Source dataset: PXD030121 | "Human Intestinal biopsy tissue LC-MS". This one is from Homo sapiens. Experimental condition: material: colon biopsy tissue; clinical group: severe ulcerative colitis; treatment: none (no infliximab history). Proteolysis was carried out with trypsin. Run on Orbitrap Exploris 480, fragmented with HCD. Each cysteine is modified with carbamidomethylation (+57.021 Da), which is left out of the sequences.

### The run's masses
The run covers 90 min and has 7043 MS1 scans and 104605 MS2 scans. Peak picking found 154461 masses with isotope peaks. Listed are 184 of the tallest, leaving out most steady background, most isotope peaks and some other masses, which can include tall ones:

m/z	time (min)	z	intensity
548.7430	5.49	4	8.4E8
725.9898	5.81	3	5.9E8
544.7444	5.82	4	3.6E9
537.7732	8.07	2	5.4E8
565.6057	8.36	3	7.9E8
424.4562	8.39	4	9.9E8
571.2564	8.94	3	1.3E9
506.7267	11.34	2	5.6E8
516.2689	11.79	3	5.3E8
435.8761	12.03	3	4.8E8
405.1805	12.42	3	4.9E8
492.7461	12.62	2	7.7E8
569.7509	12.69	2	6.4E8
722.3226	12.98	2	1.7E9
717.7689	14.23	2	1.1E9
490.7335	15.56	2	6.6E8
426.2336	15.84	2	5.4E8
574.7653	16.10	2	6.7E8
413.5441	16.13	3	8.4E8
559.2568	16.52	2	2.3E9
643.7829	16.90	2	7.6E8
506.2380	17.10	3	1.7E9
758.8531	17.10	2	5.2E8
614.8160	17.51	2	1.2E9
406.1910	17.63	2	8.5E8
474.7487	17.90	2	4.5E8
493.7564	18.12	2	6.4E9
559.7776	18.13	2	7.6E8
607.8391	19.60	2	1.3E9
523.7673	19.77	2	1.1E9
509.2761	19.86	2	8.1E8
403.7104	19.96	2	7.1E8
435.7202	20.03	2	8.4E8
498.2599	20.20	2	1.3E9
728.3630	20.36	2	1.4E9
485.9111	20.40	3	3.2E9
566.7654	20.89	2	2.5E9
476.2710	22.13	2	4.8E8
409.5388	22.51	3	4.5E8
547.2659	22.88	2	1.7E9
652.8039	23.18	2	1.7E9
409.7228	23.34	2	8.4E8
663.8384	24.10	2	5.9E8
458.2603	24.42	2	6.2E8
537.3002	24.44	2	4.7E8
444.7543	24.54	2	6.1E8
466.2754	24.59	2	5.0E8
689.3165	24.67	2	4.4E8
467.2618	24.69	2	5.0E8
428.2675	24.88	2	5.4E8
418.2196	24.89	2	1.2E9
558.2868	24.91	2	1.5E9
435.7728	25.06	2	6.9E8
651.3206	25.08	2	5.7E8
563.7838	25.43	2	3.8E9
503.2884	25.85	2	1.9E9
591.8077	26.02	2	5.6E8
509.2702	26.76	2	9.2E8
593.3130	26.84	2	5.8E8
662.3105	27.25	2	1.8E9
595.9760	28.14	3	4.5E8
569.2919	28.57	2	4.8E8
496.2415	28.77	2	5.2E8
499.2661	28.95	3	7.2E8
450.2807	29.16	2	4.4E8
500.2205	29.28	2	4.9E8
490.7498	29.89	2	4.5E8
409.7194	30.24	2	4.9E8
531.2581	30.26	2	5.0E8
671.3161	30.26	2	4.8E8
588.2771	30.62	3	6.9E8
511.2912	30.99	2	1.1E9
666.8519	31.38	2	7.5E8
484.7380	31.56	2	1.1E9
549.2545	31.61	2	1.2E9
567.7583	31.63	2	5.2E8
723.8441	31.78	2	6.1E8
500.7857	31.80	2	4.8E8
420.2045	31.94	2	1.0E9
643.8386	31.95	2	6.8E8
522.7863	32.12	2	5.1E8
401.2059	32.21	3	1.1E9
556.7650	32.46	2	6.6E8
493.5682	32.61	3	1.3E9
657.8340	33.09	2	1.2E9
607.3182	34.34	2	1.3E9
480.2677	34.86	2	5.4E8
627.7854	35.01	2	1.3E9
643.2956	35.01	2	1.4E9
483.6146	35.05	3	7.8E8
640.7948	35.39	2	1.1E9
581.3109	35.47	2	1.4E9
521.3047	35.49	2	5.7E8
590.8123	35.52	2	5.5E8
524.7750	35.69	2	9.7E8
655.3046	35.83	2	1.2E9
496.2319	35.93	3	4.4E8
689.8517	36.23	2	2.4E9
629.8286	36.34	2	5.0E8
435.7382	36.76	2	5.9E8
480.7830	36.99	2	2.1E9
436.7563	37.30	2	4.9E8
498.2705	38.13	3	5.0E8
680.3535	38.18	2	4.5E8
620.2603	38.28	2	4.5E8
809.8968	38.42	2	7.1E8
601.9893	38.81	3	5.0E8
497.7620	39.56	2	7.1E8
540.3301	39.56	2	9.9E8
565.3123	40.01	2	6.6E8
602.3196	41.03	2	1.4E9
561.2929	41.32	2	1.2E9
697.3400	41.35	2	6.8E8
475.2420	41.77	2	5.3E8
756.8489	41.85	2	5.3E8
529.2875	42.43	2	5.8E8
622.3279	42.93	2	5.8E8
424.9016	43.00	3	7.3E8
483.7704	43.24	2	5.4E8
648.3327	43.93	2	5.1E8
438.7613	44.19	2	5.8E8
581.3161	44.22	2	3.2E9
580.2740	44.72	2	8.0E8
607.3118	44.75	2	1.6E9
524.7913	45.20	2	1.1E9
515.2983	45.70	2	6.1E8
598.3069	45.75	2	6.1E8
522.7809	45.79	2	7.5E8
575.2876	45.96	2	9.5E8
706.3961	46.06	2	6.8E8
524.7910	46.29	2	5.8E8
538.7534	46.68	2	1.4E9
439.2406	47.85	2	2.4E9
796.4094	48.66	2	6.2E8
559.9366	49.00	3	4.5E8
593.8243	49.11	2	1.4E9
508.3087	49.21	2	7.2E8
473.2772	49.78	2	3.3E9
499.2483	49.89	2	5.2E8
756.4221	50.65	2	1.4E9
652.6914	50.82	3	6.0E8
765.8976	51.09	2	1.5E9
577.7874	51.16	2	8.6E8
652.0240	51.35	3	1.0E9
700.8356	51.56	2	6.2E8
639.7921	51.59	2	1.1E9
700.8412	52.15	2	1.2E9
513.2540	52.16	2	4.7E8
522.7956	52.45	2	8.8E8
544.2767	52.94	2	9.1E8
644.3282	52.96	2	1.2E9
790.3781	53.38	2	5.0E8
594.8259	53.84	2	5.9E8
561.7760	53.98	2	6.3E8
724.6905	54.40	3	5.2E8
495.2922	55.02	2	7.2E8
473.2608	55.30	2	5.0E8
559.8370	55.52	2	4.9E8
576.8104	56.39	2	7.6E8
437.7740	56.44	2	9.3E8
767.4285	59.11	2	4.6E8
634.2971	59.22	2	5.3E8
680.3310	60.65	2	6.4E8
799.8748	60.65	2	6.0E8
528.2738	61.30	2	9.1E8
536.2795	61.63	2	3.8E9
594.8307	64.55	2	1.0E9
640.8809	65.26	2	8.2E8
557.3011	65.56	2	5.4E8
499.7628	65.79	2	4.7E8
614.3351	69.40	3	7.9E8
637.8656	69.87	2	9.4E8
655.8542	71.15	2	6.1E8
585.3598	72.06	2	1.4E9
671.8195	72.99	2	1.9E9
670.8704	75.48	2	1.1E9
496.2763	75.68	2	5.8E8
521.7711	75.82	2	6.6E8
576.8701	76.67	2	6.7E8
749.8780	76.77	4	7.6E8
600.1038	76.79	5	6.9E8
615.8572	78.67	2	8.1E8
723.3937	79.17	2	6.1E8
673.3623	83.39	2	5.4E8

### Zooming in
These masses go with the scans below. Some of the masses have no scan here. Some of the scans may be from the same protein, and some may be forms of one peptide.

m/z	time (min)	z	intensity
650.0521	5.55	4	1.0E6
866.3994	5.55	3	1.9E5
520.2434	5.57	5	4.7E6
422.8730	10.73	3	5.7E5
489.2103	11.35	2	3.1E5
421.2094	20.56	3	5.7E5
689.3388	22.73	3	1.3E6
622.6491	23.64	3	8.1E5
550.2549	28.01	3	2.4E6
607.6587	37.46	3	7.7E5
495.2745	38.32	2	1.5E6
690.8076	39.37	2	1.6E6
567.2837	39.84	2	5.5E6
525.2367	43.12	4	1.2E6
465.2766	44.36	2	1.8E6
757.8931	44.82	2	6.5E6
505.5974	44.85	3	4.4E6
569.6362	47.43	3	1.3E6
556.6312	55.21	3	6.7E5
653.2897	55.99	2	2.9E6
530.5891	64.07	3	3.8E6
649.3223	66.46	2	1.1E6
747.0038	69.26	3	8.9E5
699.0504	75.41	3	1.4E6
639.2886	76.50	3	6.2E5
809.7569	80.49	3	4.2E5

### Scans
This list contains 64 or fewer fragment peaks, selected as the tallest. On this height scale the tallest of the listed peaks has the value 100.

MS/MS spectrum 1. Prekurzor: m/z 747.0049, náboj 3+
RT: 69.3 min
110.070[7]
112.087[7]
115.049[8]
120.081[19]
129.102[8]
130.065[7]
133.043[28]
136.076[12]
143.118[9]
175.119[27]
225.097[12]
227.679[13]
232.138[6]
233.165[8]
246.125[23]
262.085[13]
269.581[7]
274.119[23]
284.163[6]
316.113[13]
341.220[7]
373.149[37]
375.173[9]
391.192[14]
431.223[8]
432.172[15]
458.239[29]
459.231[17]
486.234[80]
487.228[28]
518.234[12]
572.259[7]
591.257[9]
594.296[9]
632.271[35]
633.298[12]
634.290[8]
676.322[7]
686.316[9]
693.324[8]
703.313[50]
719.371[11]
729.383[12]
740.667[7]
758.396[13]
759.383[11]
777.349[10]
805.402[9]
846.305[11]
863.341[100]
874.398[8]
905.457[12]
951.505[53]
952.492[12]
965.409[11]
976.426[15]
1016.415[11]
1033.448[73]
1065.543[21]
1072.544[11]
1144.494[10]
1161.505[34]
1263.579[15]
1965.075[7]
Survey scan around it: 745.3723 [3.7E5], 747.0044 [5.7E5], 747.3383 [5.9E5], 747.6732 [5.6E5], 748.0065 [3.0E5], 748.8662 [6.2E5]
Fragment assignments: 175.12 y(1) +R, 518.23 y(4) +NND, 632.27 y(5) +N, 703.31 y(6) +A, 863.34 y(7) +C, 432.17 y(7) 2+, 976.43 y(8) +L, 1033.45 y(9) +G, 1161.51 y(10) +Q, 274.12 b(2) +SW, 591.26 b(5) +GPY, 965.41 b(8) +ITC, 1263.58 b(11) +IQG, 846.31 y(7)-NH3, 1016.42 y(9)-NH3, 1144.49 y(10)-NH3, 572.26 y(10)-H2O 2+, 246.13 a(2), 262.09 internal-TC, 112.09 imm. R-NH3, 133.04 imm. C(cam), 136.08 imm. Y
Top hit: SWGPYITCIQGLCANNNDR
How sure: firm
Also possible: none found
Source protein: Transcobalamin-1 (TCN1, P20061)

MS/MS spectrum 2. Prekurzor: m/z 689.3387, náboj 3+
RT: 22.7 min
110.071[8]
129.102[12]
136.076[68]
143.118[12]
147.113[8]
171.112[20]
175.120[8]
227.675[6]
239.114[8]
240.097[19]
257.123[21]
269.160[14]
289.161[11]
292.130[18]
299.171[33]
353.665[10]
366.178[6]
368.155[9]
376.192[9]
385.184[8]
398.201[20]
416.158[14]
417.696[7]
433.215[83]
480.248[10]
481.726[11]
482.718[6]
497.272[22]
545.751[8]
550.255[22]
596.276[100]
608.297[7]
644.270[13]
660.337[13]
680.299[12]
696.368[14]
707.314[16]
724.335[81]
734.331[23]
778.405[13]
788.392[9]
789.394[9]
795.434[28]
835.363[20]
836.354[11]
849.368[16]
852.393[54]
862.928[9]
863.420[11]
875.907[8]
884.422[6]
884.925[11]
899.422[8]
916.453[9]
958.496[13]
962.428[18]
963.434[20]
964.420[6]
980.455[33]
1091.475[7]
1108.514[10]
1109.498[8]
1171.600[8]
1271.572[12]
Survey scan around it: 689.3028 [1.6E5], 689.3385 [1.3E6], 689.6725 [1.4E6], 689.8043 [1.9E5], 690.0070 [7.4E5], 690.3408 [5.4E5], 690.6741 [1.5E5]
Fragment assignments: 175.12 y(1) +R, 289.16 y(3) +GG, 376.19 y(4) +S, 433.22 y(5) +G, 596.28 y(6) +Y, 724.34 y(7) +Q, 852.39 y(8) +Q, 980.46 y(9) +Q, 1108.51 y(10) +Q, 1271.57 y(11) +Y, 884.42 y(15) 2+, 171.11 b(2) +VA, 299.17 b(3) +Q, 696.37 b(6) +PK[Carbamyl]E, 795.43 b(7) +V, 958.50 b(8) +Y, 707.31 y(7)-NH3, 353.67 y(7)-H2O 2+, 835.36 y(8)-NH3, 417.70 y(8)-H2O 2+, 963.43 y(9)-NH3, 481.73 y(9)-H2O 2+, 1091.48 y(10)-NH3, 545.75 y(10)-H2O 2+, 875.91 y(15)-NH3 2+, 778.41 b(7)-NH3, 143.12 a(2), 257.12 internal-QQ, 269.16 internal-PK[Carbamyl], 292.13 internal-YQ, 385.18 internal-QQQ, 398.20 internal-PK[Carbamyl]E, 497.27 internal-PK[Carbamyl]EV, 660.34 internal-PK[Carbamyl]EVY, 788.39 internal-PK[Carbamyl]EVYQ, 136.08 imm. Y, 884.93 y(15) 2+ iso1
Top hit: VAQPK[Carbamyl]EVYQQQQYGSGGR
How sure: good
Also possible: none found
Source protein: Heterogeneous nuclear ribonucleoprotein A/B (HNRNPAB, Q99729)

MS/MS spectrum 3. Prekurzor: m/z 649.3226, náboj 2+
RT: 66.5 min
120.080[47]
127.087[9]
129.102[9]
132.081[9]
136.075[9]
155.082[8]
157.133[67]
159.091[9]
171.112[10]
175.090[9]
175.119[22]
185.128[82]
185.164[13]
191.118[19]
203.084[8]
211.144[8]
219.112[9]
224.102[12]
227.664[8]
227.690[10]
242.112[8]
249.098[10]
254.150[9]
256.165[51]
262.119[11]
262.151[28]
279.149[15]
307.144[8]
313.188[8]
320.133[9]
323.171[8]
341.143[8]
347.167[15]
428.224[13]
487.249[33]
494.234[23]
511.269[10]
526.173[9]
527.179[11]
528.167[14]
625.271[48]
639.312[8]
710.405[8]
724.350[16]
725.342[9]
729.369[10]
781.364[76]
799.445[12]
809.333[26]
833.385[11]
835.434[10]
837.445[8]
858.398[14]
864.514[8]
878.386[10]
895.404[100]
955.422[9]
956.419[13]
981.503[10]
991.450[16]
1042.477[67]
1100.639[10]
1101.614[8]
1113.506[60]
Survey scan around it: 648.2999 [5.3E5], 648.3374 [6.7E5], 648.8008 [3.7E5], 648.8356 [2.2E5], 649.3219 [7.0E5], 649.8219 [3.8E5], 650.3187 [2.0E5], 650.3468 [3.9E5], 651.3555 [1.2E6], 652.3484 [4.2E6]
Fragment assignments: 175.12 y(1) +R, 347.17 y(3) +GD, 494.23 y(4) +F, 625.27 y(5) +M, 724.35 y(6) +V, 781.36 y(7) +G, 895.40 y(8) +N, 1042.48 y(9) +F, 1113.51 y(10) +A, 185.13 b(2) +AL, 256.17 b(3) +A, 878.39 y(8)-NH3, 157.13 a(2), 191.12 internal-AF-CO, 219.11 internal-AF, 262.12 internal-FN, 120.08 imm. F
Top hit: ALAFNGVMFGDR
How sure: firm
Also possible: none found
Source protein: Isoform 2 of Splicing regulatory glutamine/lysine-rich protein 1 (SREK1, Q8WXA9-2) (or a close relative)

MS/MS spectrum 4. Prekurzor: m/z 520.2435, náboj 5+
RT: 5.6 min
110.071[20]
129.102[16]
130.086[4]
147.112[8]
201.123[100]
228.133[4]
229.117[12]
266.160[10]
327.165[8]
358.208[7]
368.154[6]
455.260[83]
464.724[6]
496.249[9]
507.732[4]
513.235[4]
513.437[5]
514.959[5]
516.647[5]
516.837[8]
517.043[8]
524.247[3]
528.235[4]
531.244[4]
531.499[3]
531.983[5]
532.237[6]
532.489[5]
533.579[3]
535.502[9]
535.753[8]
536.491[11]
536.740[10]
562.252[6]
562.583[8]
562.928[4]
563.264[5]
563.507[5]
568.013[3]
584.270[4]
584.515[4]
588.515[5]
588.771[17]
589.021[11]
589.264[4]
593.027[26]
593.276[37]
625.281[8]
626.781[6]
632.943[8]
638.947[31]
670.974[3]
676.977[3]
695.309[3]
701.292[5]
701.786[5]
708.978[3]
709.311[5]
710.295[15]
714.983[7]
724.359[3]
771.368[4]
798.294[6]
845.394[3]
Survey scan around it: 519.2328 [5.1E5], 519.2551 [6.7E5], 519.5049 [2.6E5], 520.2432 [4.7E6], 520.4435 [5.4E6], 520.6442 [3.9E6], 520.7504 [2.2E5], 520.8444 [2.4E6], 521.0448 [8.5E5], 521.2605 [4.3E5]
Fragment assignments: 147.11 y(1) +K, 358.21 y(3) +PN, 455.26 y(4) +P, 228.13 y(4) 2+, 771.37 y(7) +SND, 626.78 y(11) 2+, 695.31 y(12) 2+ +H, 625.28 y(17) 3+, 229.12 b(2) +DL, 724.36 b(6), 845.39 b(15) 2+, 714.98 b(19) 3+, 129.10 y(1)-H2O, 130.09 y(1)-NH3, 201.12 a(2), 516.84 p-NH3 5+, 266.16 internal-HK, 368.15 internal-TEH, 496.25 internal-TEHK, 110.07 imm. H
Top hit: DLTEHKPSVSNHTQDHSNDPPNK
How sure: good
Also possible: none found
Source protein: Cell adhesion molecule CEACAM1 (CEACAM1, P13688)

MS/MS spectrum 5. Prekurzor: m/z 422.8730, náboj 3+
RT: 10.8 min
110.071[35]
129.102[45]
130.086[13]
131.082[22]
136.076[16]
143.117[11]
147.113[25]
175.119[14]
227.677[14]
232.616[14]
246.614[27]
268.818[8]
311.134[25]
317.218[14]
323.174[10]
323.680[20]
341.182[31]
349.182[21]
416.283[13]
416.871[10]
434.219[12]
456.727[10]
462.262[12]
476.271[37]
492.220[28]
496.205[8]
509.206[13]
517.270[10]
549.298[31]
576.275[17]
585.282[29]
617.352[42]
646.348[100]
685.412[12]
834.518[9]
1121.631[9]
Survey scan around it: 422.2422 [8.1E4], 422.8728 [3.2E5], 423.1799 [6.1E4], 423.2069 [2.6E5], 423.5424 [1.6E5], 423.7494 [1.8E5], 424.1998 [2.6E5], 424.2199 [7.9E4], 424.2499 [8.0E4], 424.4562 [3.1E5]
Fragment assignments: 175.12 y(1) +R, 349.18 y(3) +SS, 462.26 y(4) +L, 549.30 y(5) +S, 646.35 y(6) +P, 323.68 y(6) 2+, 456.73 y(8) 2+ +HE, 585.28 y(11) 2+ +GAE, 492.22 b(5), 246.61 b(5) 2+, 311.13 b(6) 2+ +E, 576.28 y(11)-H2O 2+, 416.87 p-H2O 3+, 110.07 imm. H
Top hit: PGAEHEPSLSSR
How sure: firm
Also possible: none found
Source protein: BLOC-1-related complex subunit 6 (BORCS6, Q96GS4)

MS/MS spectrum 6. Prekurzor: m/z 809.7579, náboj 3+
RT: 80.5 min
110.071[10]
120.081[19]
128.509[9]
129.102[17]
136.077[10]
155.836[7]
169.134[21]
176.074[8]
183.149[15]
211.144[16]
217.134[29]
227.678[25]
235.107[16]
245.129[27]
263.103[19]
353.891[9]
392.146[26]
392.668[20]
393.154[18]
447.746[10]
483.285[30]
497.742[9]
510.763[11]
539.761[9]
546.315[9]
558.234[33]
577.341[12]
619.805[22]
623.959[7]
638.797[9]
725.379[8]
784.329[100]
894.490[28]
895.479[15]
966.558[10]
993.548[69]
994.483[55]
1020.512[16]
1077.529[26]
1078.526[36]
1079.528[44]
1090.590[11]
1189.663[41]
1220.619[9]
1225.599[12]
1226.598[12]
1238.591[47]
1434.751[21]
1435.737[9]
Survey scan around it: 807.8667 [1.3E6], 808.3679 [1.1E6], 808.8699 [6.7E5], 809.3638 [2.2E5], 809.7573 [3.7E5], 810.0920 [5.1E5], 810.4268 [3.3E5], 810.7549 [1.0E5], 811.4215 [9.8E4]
Fragment assignments: 558.23 y(5), 784.33 y(7) +PE, 392.67 y(7) 2+, 994.48 y(9) +PI, 497.74 y(9) 2+, 1238.59 y(11) +PF, 619.81 y(11) 2+, 1079.53 y(20) 2+, 577.34 b(6), 894.49 b(9) +LM[Oxidation]G, 447.75 b(9) 2+, 993.55 b(10) +V, 1090.59 b(11) +P, 1189.66 b(12) +V, 129.10 y(1)-H2O, 183.15 internal-PI-CO, 211.14 internal-PI, 217.13 internal-PF-CO, 245.13 internal-PF, 110.07 imm. H, 120.08 imm. F
Top hit: AVVHGILM[Oxidation]GVPVPFPIPEPD[Dehydrated]GCK
How sure: speculative
Also possible: none found
Source protein: NPC intracellular cholesterol transporter 2 (NPC2, P61916), if the peptide is right

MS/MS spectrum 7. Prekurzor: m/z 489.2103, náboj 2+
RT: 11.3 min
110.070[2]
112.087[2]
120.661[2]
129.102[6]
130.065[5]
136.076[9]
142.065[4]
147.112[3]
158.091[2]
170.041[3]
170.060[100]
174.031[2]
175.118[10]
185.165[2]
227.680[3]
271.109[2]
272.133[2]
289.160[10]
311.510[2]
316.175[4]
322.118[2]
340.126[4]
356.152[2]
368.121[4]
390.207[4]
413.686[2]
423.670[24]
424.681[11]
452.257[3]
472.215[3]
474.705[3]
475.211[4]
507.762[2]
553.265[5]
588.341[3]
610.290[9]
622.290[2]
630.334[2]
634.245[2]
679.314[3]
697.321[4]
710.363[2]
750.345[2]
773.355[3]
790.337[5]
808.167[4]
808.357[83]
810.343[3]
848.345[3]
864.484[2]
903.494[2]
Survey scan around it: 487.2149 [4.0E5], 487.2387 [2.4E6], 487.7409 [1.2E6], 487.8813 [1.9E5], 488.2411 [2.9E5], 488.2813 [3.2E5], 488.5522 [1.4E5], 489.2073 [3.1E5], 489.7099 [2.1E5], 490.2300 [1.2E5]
Fragment assignments: 175.12 y(1) +R, 289.16 y(2) +N, 610.29 y(5) +SSF, 773.36 y(6) +Y, 368.12 b(3) +M[Oxidation]GY, 158.09 y(1)-NH3, 272.13 y(2)-NH3, 112.09 imm. R-NH3, 136.08 imm. Y
Top hit: M[Oxidation]GYSSFNR
How sure: fair
Also possible: none found
Source protein: Zinc finger protein 491 (ZNF491, Q8N8L2), if the peptide is right

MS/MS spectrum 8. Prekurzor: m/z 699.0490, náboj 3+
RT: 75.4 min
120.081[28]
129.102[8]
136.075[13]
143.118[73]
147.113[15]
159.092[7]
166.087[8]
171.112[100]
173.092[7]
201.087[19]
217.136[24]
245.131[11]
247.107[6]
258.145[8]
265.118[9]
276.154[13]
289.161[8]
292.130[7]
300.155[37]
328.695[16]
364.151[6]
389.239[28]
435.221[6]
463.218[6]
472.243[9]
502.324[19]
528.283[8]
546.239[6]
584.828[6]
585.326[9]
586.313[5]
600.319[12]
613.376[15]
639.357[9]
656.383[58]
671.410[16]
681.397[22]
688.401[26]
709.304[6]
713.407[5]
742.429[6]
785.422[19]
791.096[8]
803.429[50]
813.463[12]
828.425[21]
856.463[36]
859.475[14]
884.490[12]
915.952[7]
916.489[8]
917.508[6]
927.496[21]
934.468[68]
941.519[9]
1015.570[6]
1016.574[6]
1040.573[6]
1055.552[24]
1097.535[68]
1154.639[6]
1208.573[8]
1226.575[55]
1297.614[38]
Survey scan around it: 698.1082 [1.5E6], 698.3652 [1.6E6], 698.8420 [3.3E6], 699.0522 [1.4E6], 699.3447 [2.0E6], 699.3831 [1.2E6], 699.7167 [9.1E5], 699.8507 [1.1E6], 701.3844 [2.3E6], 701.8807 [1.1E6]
Fragment assignments: 289.16 y(2) +NR, 656.38 y(5) +PK[Carbamyl]V, 328.70 y(5) 2+, 785.42 y(6) +E, 856.46 y(7) +A, 927.50 y(8) +A, 1040.57 y(9) +L, 1154.64 y(10) +N, 245.13 b(2) +MI, 600.32 b(6), 713.41 b(7) +L, 828.43 b(8) +D, 941.52 b(9) +I, 1055.55 b(10) +N, 639.36 y(5)-NH3, 217.14 a(2)
Top hit: MIAGQVLDINLAAEPK[Carbamyl]VNR
How sure: good
Also possible: none found
Source protein: Heterogeneous nuclear ribonucleoproteins C1/C2 (HNRNPC, P07910)

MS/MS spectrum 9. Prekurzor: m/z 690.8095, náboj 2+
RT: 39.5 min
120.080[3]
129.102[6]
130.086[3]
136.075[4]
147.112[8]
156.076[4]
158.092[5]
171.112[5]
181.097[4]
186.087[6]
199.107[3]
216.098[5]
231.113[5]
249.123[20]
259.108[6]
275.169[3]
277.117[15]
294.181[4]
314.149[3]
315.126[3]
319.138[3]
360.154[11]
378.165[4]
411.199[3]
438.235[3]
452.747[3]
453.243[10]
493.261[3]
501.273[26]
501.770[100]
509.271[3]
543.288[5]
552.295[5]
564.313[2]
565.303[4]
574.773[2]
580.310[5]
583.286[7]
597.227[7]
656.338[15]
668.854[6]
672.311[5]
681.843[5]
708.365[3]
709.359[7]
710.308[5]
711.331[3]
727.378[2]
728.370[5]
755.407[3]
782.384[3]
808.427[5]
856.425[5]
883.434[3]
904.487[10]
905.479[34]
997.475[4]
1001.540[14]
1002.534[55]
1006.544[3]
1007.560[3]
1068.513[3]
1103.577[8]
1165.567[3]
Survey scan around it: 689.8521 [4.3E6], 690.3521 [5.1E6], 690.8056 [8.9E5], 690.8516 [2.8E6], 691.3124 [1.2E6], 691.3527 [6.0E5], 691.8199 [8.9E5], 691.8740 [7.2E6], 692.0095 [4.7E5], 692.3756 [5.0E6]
Fragment assignments: 156.08 y(1) +H, 319.14 y(2) +Y, 597.23 y(4) +YD, 710.31 y(5) +I, 186.09 b(2) +NA, 315.13 b(3) +E, 158.09 a(2), 136.08 imm. Y
Top hit: NAEENLIYDYH
How sure: tentative
Also possible: none found
Source protein: Transcobalamin-1 (TCN1, P20061), if the peptide is right

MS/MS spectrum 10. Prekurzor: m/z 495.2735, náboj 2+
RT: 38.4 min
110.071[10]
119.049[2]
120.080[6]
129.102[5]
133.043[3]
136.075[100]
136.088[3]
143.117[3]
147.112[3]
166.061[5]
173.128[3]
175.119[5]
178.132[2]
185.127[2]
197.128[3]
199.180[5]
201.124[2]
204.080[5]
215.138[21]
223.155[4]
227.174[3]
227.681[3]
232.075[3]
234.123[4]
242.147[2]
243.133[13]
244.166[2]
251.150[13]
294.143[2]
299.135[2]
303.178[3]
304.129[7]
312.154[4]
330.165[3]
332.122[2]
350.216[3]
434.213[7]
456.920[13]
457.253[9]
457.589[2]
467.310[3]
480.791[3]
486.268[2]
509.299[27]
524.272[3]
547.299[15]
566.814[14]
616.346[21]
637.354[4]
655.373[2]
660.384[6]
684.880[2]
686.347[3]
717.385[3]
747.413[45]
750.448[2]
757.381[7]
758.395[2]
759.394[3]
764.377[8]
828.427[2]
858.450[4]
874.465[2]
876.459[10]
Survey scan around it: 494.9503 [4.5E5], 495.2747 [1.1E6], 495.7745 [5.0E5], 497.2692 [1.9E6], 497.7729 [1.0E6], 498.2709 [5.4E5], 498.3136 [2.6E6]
Fragment assignments: 175.12 y(1) +R, 303.18 y(2) +Q, 434.21 y(3) +M, 547.30 y(4) +L, 660.38 y(5) +L, 747.41 y(6) +S, 876.46 y(7) +E, 243.13 b(2) +LE, 330.17 b(3) +S, 858.45 y(7)-H2O, 312.15 b(3)-H2O, 215.14 a(2), 486.27 p-H2O 2+
Top hit: LESLLMQR
How sure: firm
Also possible: none found
Source protein: Rho family-interacting cell polarization regulator 1 (RIPOR1, Q6ZS17)

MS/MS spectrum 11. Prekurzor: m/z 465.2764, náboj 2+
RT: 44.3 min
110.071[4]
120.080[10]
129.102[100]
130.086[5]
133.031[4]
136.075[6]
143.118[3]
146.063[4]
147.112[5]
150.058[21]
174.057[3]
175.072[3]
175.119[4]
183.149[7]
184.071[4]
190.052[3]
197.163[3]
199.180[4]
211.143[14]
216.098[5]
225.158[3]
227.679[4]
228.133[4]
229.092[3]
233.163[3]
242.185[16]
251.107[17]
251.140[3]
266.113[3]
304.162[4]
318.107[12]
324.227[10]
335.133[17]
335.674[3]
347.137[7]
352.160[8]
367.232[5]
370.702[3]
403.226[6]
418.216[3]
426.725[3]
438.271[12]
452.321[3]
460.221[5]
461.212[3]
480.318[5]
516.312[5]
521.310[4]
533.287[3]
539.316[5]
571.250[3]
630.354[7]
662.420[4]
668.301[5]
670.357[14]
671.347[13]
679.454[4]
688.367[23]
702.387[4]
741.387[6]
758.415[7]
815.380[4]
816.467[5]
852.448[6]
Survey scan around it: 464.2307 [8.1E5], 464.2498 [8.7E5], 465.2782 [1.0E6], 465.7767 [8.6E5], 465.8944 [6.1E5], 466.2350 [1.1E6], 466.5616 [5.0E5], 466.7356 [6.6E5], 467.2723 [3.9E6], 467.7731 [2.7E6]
Fragment assignments: 150.06 y(1) +M, 251.11 y(2) +T, 688.37 y(6), 816.47 y(7) +K, 242.19 b(2) +LK, 452.32 b(4) +PL, 347.14 y(3)-H2O, 460.22 y(4)-H2O, 670.36 y(6)-H2O, 671.35 y(6)-NH3, 225.16 b(2)-NH3, 662.42 b(6)-NH3, 324.23 internal-PLL, 438.27 internal-PLLN, 539.32 internal-PLLNT
Top hit: LKPLLNTM
How sure: firm
Also possible: none found
Source protein: Transcobalamin-1 (TCN1, P20061)

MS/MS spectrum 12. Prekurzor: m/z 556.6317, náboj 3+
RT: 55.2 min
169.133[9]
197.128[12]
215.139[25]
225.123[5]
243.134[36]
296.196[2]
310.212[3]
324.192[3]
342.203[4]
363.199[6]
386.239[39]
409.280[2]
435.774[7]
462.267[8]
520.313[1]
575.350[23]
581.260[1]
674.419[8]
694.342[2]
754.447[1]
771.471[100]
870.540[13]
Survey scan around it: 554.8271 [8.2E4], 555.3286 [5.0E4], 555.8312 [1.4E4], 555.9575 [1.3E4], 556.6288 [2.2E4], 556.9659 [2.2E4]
Fragment assignments: 581.26 y(5), 694.34 y(6) +L
Top hit: NVNHLPSLVLSDTMK
How sure: tentative
Also possible: none found
Source protein: Coiled-coil domain-containing protein 117 (CCDC117, Q8IWD4), if the peptide is right
Probable co-eluting peptide: EIVPVLVSTR [z=2] - 243.13 b(2), 342.20 b(3), 363.20 y(3), 462.27 y(4), 575.35 y(5), 674.42 y(6), 771.47 y(7), 870.54 y(8)

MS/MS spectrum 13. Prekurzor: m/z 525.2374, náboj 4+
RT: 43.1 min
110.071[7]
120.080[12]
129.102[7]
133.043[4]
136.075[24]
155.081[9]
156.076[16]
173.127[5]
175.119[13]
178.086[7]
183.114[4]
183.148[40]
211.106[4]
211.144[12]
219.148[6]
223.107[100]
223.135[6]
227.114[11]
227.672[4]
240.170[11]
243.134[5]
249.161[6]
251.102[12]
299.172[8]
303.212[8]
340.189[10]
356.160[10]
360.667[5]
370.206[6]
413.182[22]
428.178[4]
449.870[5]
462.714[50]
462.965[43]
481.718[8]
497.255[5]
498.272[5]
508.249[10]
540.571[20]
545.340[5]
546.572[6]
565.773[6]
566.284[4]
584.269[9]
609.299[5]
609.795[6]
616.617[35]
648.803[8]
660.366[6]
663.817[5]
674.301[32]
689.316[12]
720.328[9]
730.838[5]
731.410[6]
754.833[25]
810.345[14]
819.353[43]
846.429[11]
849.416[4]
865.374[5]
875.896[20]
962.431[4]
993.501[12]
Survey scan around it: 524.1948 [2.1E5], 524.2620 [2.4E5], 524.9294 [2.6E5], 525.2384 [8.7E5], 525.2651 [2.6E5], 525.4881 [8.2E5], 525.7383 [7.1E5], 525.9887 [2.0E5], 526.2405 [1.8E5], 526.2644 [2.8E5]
Fragment assignments: 175.12 y(1) +R, 303.21 y(2) +K, 545.34 y(4) +EI, 660.37 y(5) +D, 731.41 y(6) +A, 846.43 y(7) +D, 993.50 y(8) +F, 497.26 y(8) 2+, 609.30 y(10) 2+ +SH, 689.32 y(11) 2+ +C, 754.83 y(12) 2+ +M, 819.35 y(13) 2+ +E, 546.57 y(13) 3+, 875.90 y(14) 2+ +L, 584.27 y(14) 3+, 616.62 y(15) 3+ +P, 462.71 y(15) 4+, 251.10 b(2) +SY, 810.35 y(13)-H2O 2+, 223.11 a(2), 183.15 internal-PL-CO, 211.14 internal-PL, 243.13 internal-LE, 110.07 imm. H, 120.08 imm. F, 133.04 imm. C(cam), 136.08 imm. Y, 462.97 y(15) 4+ iso1, 609.80 y(10) 2+ iso1
Top hit: SYPLEMCSHFDADEIKR
How sure: firm
Also possible: none found
Source protein: Calcineurin subunit B type 1 (PPP3R1, P63098)

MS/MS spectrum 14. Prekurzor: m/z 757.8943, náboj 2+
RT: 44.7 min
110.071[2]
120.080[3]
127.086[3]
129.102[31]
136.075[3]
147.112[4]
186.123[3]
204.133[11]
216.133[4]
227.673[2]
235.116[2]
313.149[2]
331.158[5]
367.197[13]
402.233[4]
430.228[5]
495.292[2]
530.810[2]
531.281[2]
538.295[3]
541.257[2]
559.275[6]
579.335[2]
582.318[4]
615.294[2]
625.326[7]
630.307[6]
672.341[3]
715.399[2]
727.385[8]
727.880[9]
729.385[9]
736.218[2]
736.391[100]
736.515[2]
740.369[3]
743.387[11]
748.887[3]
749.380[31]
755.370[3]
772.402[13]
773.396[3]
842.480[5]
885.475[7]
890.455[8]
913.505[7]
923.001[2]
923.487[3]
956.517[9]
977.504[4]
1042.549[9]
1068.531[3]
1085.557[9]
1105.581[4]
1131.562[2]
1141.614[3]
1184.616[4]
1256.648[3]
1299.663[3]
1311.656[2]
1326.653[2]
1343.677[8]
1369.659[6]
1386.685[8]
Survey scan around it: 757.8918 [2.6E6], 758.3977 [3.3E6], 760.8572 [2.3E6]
Fragment assignments: 147.11 y(1) +K, 204.13 y(2) +G, 367.20 y(3) +Y, 538.30 y(4) +K[Carbamyl], 625.33 y(5) +S, 772.40 y(6) +F, 885.48 y(7) +I, 956.52 y(8) +A, 1085.56 y(9) +E, 1184.62 y(10) +V, 1299.66 y(11) +D, 1386.69 y(12) +S, 216.13 b(2) +KS, 331.16 b(3) +D, 430.23 b(4) +V, 559.28 b(5) +E, 630.31 b(6) +A, 743.39 b(7) +I, 890.46 b(8) +F, 977.50 b(9) +S, 1311.66 b(11) +K[Carbamyl]Y, 129.10 y(1)-H2O, 186.12 y(2)-H2O, 755.37 y(6)-NH3, 1068.53 y(9)-NH3, 1369.66 y(12)-NH3, 313.15 b(3)-H2O, 541.26 b(5)-H2O, 1131.56 b(10)-NH3, 402.23 a(4), 715.40 a(7), 748.89 p-H2O 2+, 749.38 p-NH3 2+, 120.08 imm. F, 136.08 imm. Y
Top hit: KSDVEAIFSK[Carbamyl]YGK
How sure: good
Also possible: none found
Source protein: Heterogeneous nuclear ribonucleoproteins C1/C2 (HNRNPC, P07910) (or a close relative)

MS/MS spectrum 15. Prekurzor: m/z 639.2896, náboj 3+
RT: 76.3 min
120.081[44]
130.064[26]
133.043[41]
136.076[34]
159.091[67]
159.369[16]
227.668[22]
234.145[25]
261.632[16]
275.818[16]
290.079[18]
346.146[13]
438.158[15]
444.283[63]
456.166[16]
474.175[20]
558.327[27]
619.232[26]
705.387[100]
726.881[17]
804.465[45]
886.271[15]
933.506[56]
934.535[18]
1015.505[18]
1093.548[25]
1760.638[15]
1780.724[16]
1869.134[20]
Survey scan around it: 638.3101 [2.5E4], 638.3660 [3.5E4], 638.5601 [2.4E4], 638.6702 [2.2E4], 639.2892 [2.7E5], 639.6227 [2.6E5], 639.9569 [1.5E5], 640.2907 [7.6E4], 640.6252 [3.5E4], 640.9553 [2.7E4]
Fragment assignments: 234.15 y(2) +SK, 444.28 y(4) +PI, 558.33 y(5) +N, 705.39 y(6) +F, 804.47 y(7) +V, 933.51 y(8) +E, 1093.55 y(9) +C, 456.17 b(5)-H2O, 619.23 b(6)-H2O, 290.08 internal-CE, 120.08 imm. F, 133.04 imm. C(cam), 136.08 imm. Y, 159.09 imm. W
Top hit: EDAGTYWCEVFNPISK
How sure: firm
Also possible: none found
Source protein: Cell adhesion molecule CEACAM1 (CEACAM1, P13688)

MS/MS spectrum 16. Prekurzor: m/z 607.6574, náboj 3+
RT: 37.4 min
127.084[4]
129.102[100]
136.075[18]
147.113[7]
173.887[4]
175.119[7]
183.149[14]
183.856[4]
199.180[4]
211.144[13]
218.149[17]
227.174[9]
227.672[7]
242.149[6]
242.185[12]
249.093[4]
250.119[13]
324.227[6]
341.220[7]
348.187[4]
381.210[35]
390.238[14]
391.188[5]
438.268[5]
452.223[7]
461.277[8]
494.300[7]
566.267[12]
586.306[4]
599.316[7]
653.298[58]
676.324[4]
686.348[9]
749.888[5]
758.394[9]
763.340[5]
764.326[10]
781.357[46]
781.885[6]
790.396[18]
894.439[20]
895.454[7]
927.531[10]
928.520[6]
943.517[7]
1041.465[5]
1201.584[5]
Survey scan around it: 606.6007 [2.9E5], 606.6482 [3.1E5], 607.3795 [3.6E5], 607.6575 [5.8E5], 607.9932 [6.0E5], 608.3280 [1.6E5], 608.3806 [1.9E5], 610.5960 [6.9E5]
Fragment assignments: 175.12 y(1) +R, 452.22 y(3) +YN, 566.27 y(4) +N, 653.30 y(5) +S, 781.36 y(6) +Q, 894.44 y(7) +I, 1041.47 y(8) +M[Oxidation], 790.40 y(13) 2+, 242.19 b(2) +LK, 927.53 b(8), 763.34 y(6)-H2O, 764.33 y(6)-NH3, 676.32 y(11)-H2O 2+, 781.89 y(13)-NH3 2+, 218.15 b(4)-NH3 2+, 758.39 b(13)-NH3 2+, 183.15 internal-PL-CO, 199.18 internal-LL-CO, 211.14 internal-PL, 227.17 internal-LL, 242.15 internal-IQ, 324.23 internal-PLL, 341.22 internal-LLN, 438.27 internal-PLLN, 686.35 internal-PLLNTM[Oxidation], 136.08 imm. Y
Top hit: LKPLLNTM[Oxidation]IQSNYNR
How sure: firm
Also possible: none found
Source protein: Transcobalamin-1 (TCN1, P20061)

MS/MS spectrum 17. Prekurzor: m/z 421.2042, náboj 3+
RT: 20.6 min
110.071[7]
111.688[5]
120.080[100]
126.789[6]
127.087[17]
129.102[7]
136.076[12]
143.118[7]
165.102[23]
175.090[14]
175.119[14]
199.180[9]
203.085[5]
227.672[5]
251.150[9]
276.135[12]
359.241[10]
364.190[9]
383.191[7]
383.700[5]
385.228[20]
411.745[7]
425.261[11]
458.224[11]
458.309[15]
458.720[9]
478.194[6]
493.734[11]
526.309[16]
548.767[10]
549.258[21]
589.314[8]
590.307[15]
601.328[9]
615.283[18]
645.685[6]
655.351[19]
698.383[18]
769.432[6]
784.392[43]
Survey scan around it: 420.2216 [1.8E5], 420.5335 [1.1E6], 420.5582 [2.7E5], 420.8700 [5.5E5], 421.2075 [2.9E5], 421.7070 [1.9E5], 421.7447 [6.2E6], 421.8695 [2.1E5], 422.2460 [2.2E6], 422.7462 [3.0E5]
Fragment assignments: 175.12 y(1) +R, 425.26 y(3) +HL, 526.31 y(4) +T, 655.35 y(5) +E, 784.39 y(6) +E, 458.22 y(7) 2+ +M, 493.73 y(8) 2+ +A, 276.14 b(2) +FQ, 383.70 y(6)-H2O 2+, 548.77 y(9)-H2O 2+, 549.26 y(9)-NH3 2+, 175.09 internal-AM-CO, 203.09 internal-AM, 251.15 internal-HL, 110.07 imm. H, 120.08 imm. F
Top hit: FQAMEETHLR
How sure: firm
Also possible: none found
Source protein: F-BAR domain only protein 1 (FCHO1, O14526)

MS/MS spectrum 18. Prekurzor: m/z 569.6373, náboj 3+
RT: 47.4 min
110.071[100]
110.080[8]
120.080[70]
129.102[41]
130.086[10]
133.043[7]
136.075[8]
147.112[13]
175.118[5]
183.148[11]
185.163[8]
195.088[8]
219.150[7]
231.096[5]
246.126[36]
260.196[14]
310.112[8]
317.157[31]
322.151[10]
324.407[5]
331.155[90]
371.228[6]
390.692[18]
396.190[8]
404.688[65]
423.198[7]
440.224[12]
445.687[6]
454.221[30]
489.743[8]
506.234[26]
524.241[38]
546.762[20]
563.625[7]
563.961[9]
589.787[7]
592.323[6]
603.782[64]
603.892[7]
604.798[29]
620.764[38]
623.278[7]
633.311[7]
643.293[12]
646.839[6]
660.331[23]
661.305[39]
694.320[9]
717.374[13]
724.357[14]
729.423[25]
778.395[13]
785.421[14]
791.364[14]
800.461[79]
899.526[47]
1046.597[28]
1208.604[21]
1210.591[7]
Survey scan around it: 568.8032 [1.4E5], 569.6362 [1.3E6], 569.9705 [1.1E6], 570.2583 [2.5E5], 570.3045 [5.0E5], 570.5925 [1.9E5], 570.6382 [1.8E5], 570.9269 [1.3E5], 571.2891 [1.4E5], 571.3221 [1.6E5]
Fragment assignments: 147.11 y(1) +K, 260.20 y(2) +L, 729.42 y(6), 800.46 y(7) +A, 899.53 y(8) +V, 1046.60 y(9) +F, 592.32 y(10) 2+ +H, 785.42 y(14) 2+, 195.09 b(2) +HG, 310.11 b(3) +D, 423.20 b(4) +L, 524.24 b(5) +T, 661.31 b(6) +H, 331.16 b(6) 2+, 404.69 b(7) 2+ +F, 454.22 b(8) 2+ +V, 489.74 b(9) 2+ +A, 546.76 b(10) 2+ +N, 603.78 b(11) 2+ +N, 660.33 b(12) 2+ +L, 724.36 b(13) 2+ +Q, 129.10 y(1)-H2O, 130.09 y(1)-NH3, 371.23 y(3)-NH3, 506.23 b(5)-H2O, 643.29 b(6)-H2O, 322.15 b(6)-H2O 2+, 633.31 a(6), 563.63 p-H2O 3+, 563.96 p-NH3 3+, 110.07 imm. H, 120.08 imm. F
Top hit: HGDLTHFVANNLQLK
How sure: firm
Also possible: none found
Source protein: BLOC-1-related complex subunit 6 (BORCS6, Q96GS4)

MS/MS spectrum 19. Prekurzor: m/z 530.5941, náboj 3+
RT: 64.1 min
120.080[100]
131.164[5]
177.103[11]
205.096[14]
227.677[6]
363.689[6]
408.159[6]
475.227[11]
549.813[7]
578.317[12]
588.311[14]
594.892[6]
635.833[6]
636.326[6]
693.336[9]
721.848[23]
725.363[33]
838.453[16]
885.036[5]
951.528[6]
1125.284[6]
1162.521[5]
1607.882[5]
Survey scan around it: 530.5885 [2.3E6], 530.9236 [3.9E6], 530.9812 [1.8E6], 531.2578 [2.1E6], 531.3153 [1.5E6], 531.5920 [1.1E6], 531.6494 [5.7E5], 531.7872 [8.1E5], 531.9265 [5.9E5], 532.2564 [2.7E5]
Fragment assignments: 475.23 y(4), 588.31 y(5) +L, 725.36 y(6) +H, 838.45 y(7) +I, 951.53 y(8) +L, 549.81 y(9) 2+ +F, 578.32 y(10) 2+ +G, 635.83 y(11) 2+ +D, 693.34 y(12) 2+ +D, 721.85 y(13) 2+ +G, 205.10 b(2) +FG, 177.10 a(2), 120.08 imm. F
Top hit: FGDDGFLIHLDNAR
How sure: firm
Also possible: none found
Source protein: Pseudokinase FAM20A (FAM20A, Q96MK3)

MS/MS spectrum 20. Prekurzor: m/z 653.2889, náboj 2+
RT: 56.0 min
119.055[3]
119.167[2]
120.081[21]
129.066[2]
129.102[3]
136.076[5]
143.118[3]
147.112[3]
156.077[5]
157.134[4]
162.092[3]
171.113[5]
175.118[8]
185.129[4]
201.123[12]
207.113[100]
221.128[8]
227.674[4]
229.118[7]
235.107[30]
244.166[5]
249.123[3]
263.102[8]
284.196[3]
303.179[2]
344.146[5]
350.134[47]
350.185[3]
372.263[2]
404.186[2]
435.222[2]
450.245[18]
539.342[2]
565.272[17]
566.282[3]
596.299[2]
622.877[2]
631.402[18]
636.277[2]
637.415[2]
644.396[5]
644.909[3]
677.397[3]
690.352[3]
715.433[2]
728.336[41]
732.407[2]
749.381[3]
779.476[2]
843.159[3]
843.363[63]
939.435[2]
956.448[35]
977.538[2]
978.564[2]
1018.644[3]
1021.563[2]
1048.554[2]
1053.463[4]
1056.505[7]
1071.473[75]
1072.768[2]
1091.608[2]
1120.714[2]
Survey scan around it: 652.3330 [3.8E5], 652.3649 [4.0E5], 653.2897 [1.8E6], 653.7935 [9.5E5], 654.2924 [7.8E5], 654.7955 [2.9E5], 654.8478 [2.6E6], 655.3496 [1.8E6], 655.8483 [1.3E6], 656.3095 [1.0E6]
Fragment assignments: 175.12 y(1) +R, 303.18 y(2) +Q, 450.25 y(3) +F, 565.27 y(4) +D, 728.34 y(5) +Y, 843.36 y(6) +D, 956.45 y(7) +L, 1071.47 y(8) +D, 235.11 b(2) +SF, 350.13 b(3) +D, 1053.46 y(8)-H2O, 207.11 a(2), 201.12 internal-DL-CO, 229.12 internal-DL, 263.10 internal-FD, 344.15 internal-DLD, 120.08 imm. F, 136.08 imm. Y
Top hit: SFDLDYDFQR
How sure: firm
Also possible: none found
Source protein: Heterogeneous nuclear ribonucleoproteins C1/C2 (HNRNPC, P07910)

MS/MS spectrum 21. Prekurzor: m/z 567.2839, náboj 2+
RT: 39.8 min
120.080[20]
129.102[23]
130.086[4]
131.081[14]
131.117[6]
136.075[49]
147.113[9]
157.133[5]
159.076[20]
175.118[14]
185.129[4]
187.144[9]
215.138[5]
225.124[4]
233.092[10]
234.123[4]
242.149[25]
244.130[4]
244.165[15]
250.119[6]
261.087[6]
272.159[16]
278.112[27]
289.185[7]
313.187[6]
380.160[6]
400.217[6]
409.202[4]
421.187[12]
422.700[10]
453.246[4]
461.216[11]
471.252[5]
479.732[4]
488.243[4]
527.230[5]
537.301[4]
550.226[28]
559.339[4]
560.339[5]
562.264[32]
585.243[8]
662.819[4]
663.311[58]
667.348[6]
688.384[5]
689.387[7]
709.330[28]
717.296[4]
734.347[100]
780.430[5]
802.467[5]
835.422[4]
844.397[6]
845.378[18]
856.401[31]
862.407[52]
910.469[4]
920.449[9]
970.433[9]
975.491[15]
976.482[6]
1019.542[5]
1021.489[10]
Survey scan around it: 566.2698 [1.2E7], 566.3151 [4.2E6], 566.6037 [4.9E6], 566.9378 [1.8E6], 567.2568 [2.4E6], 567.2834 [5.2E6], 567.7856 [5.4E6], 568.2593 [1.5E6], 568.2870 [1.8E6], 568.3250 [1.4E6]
Fragment assignments: 175.12 y(1) +R, 421.19 y(3) +MD, 550.23 y(4) +E, 663.31 y(5) +L, 734.35 y(6) +A, 862.41 y(7) +Q, 975.49 y(8) +L, 488.24 y(8) 2+, 159.08 b(2) +SA, 272.16 b(3) +L, 400.22 b(4) +Q, 471.25 b(5) +A, 844.40 y(7)-H2O, 845.38 y(7)-NH3, 422.70 y(7)-H2O 2+, 479.73 y(8)-NH3 2+, 453.25 b(5)-H2O, 131.08 a(2), 244.17 a(3), 157.13 internal-AL-CO, 185.13 internal-AL, 242.15 internal-LQ, 313.19 internal-ALQ
Top hit: SALQALEMDR
How sure: firm
Also possible: none found
Source protein: Spliceosome associated factor 3, U4/U6 recycling protein (SART3, Q15020)

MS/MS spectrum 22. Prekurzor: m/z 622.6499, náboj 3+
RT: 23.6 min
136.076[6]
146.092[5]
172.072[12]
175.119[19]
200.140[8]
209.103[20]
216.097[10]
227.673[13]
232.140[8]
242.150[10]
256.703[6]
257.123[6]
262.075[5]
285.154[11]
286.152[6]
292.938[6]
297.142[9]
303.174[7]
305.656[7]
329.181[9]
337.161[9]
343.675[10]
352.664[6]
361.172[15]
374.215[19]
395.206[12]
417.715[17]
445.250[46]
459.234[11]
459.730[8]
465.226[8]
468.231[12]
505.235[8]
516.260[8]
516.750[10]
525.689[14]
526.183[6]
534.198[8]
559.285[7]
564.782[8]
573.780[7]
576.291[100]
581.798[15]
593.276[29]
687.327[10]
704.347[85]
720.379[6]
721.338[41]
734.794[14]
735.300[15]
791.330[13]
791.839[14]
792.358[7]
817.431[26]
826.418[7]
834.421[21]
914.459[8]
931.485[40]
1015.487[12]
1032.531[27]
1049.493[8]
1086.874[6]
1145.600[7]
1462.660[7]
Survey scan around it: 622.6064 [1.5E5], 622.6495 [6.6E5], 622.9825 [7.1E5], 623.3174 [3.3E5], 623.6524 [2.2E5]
Fragment assignments: 175.12 y(1) +R, 303.17 y(2) +Q, 374.22 y(3) +A, 445.25 y(4) +A, 576.29 y(5) +M, 704.35 y(6) +Q, 817.43 y(7) +L, 931.49 y(8) +N, 1032.53 y(9) +T, 1145.60 y(10) +L, 209.10 b(2) +AH, 337.16 b(3) +Q, 465.23 b(4) +Q, 593.28 b(5) +Q, 297.14 b(5) 2+, 721.34 b(6) +Q, 361.17 b(6) 2+, 834.42 b(7) +L, 417.72 b(7) 2+, 468.23 b(8) 2+ +T, 1049.49 b(9) +N, 581.80 b(10) 2+ +L, 286.15 y(2)-NH3, 687.33 y(6)-NH3, 914.46 y(8)-NH3, 1015.49 y(9)-NH3, 352.66 b(6)-NH3 2+, 459.23 b(8)-H2O 2+, 459.73 b(8)-NH3 2+, 516.26 b(9)-H2O 2+, 516.75 b(9)-NH3 2+, 216.10 internal-TN, 242.15 internal-QL, 257.12 internal-QQ, 329.18 internal-LTN
Top hit: AHQQQQLTNLQMAAQR
How sure: firm
Also possible: none found
Source protein: a variant or close relative of Poly(U)-binding-splicing factor PUF60 (PUF60, Q9UHX1)

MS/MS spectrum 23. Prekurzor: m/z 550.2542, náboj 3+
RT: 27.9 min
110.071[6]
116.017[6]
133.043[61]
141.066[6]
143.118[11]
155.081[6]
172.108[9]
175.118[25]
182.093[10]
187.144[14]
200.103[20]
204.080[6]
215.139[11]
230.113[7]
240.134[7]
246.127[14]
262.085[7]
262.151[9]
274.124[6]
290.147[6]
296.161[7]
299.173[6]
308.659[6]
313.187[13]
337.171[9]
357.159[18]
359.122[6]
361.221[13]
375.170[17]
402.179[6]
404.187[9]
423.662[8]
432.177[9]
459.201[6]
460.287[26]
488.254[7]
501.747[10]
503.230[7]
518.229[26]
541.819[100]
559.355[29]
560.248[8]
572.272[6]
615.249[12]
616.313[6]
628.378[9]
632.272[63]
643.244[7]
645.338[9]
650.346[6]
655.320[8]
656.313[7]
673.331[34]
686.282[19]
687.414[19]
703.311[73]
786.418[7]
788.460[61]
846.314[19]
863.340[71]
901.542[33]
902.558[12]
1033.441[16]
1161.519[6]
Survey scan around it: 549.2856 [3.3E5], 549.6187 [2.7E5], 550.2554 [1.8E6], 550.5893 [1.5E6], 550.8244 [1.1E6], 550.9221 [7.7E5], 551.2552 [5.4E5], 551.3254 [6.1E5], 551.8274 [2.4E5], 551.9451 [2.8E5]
Compared with scan 1, this peptide measures about 590.25 Da lighter. The peaks in common include that scan's y(1), y(4), y(5), y(6), y(7), y(7) 2+, y(9) and y(10). Shifted by that mass: that scan's b(11) to 673.33 (b(6) here).
Fragment assignments: 175.12 y(1) +R, 290.15 y(2) +D, 404.19 y(3) +N, 518.23 y(4) +N, 632.27 y(5) +N, 703.31 y(6) +A, 863.34 y(7) +C, 432.18 y(7) 2+, 1033.44 y(9) +GL, 1161.52 y(10) +Q, 215.14 b(2) +IT, 375.17 b(3) +C, 488.25 b(4) +I, 616.31 b(5) +Q, 673.33 b(6) +G, 786.42 b(7) +L, 615.25 y(5)-NH3, 686.28 y(6)-NH3, 846.31 y(7)-NH3, 423.66 y(7)-NH3 2+, 357.16 b(3)-H2O, 655.32 b(6)-H2O, 656.31 b(6)-NH3, 187.14 a(2), 645.34 a(6), 246.13 internal-CI-CO, 262.09 internal-TC, 274.12 internal-CI, 299.17 internal-IQG, 402.18 internal-CIQ, 459.20 internal-CIQG, 503.23 internal-TCIQ, 133.04 imm. C(cam)
Top hit: ITCIQGLCANNNDR
How sure: firm
Also possible: none found
Source protein: Transcobalamin-1 (TCN1, P20061)

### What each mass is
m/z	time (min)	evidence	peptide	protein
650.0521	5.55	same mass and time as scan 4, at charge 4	DLTEHKPSVSNHTQDHSNDPPNK	CEACAM1
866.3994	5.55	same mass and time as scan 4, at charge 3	DLTEHKPSVSNHTQDHSNDPPNK	CEACAM1
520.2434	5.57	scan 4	DLTEHKPSVSNHTQDHSNDPPNK	CEACAM1
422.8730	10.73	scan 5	PGAEHEPSLSSR	BORCS6
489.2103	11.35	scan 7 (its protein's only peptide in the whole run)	M[Oxidation]GYSSFNR (uncertain)	ZNF491, if the peptide is right (rests on one peptide)
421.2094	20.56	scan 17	FQAMEETHLR	FCHO1
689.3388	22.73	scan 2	VAQPK[Carbamyl]EVYQQQQYGSGGR	HNRNPAB
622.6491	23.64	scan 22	AHQQQQLTNLQMAAQR	a variant or close relative of PUF60
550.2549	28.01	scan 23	ITCIQGLCANNNDR	TCN1
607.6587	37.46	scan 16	LKPLLNTM[Oxidation]IQSNYNR	TCN1
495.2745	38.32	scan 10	LESLLMQR	RIPOR1
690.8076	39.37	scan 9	NAEENLIYDYH (uncertain)	TCN1, if the peptide is right
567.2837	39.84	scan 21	SALQALEMDR	SART3
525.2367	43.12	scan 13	SYPLEMCSHFDADEIKR	PPP3R1
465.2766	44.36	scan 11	LKPLLNTM	TCN1
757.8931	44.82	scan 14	KSDVEAIFSK[Carbamyl]YGK	HNRNPC (or a close relative)
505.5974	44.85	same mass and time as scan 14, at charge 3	KSDVEAIFSK[Carbamyl]YGK	HNRNPC (or a close relative)
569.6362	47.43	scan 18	HGDLTHFVANNLQLK	BORCS6
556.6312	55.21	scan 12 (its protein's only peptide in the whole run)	NVNHLPSLVLSDTMK (uncertain)	CCDC117, if the peptide is right (rests on one peptide)
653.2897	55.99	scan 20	SFDLDYDFQR	HNRNPC
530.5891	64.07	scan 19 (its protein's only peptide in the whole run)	FGDDGFLIHLDNAR	FAM20A (rests on one peptide)
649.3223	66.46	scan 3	ALAFNGVMFGDR	SREK1 (or a close relative)
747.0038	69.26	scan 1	SWGPYITCIQGLCANNNDR	TCN1
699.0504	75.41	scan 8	MIAGQVLDINLAAEPK[Carbamyl]VNR	HNRNPC
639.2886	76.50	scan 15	EDAGTYWCEVFNPISK	CEACAM1
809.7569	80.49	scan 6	AVVHGILM[Oxidation]GVPVPFPIPEPD[Dehydrated]GCK (only a guess)	NPC2, if the peptide is right

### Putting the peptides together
- Scans 1, 11, 16 and 23: 4 peptides of Transcobalamin-1 (TCN1, P20061). These scans cover residues 36-50 and 381-399 of its 433 residues. Scan 9 may belong here too.
- Scans 4 and 15: 2 peptides of Cell adhesion molecule CEACAM1 (CEACAM1, P13688). These scans cover residues 389-404 and 465-487 of its 526 residues.
- Scans 5 and 18: 2 peptides of BLOC-1-related complex subunit 6 (BORCS6, Q96GS4). These scans cover residues 98-109 and 210-224 of its 357 residues.
- Scans 8, 14 and 20: 3 peptides of Heterogeneous nuclear ribonucleoproteins C1/C2 (HNRNPC, P07910). These scans cover residues 30-42, 74-92 and 121-130 of its 306 residues. 1 of the peptides could also come from a close relative.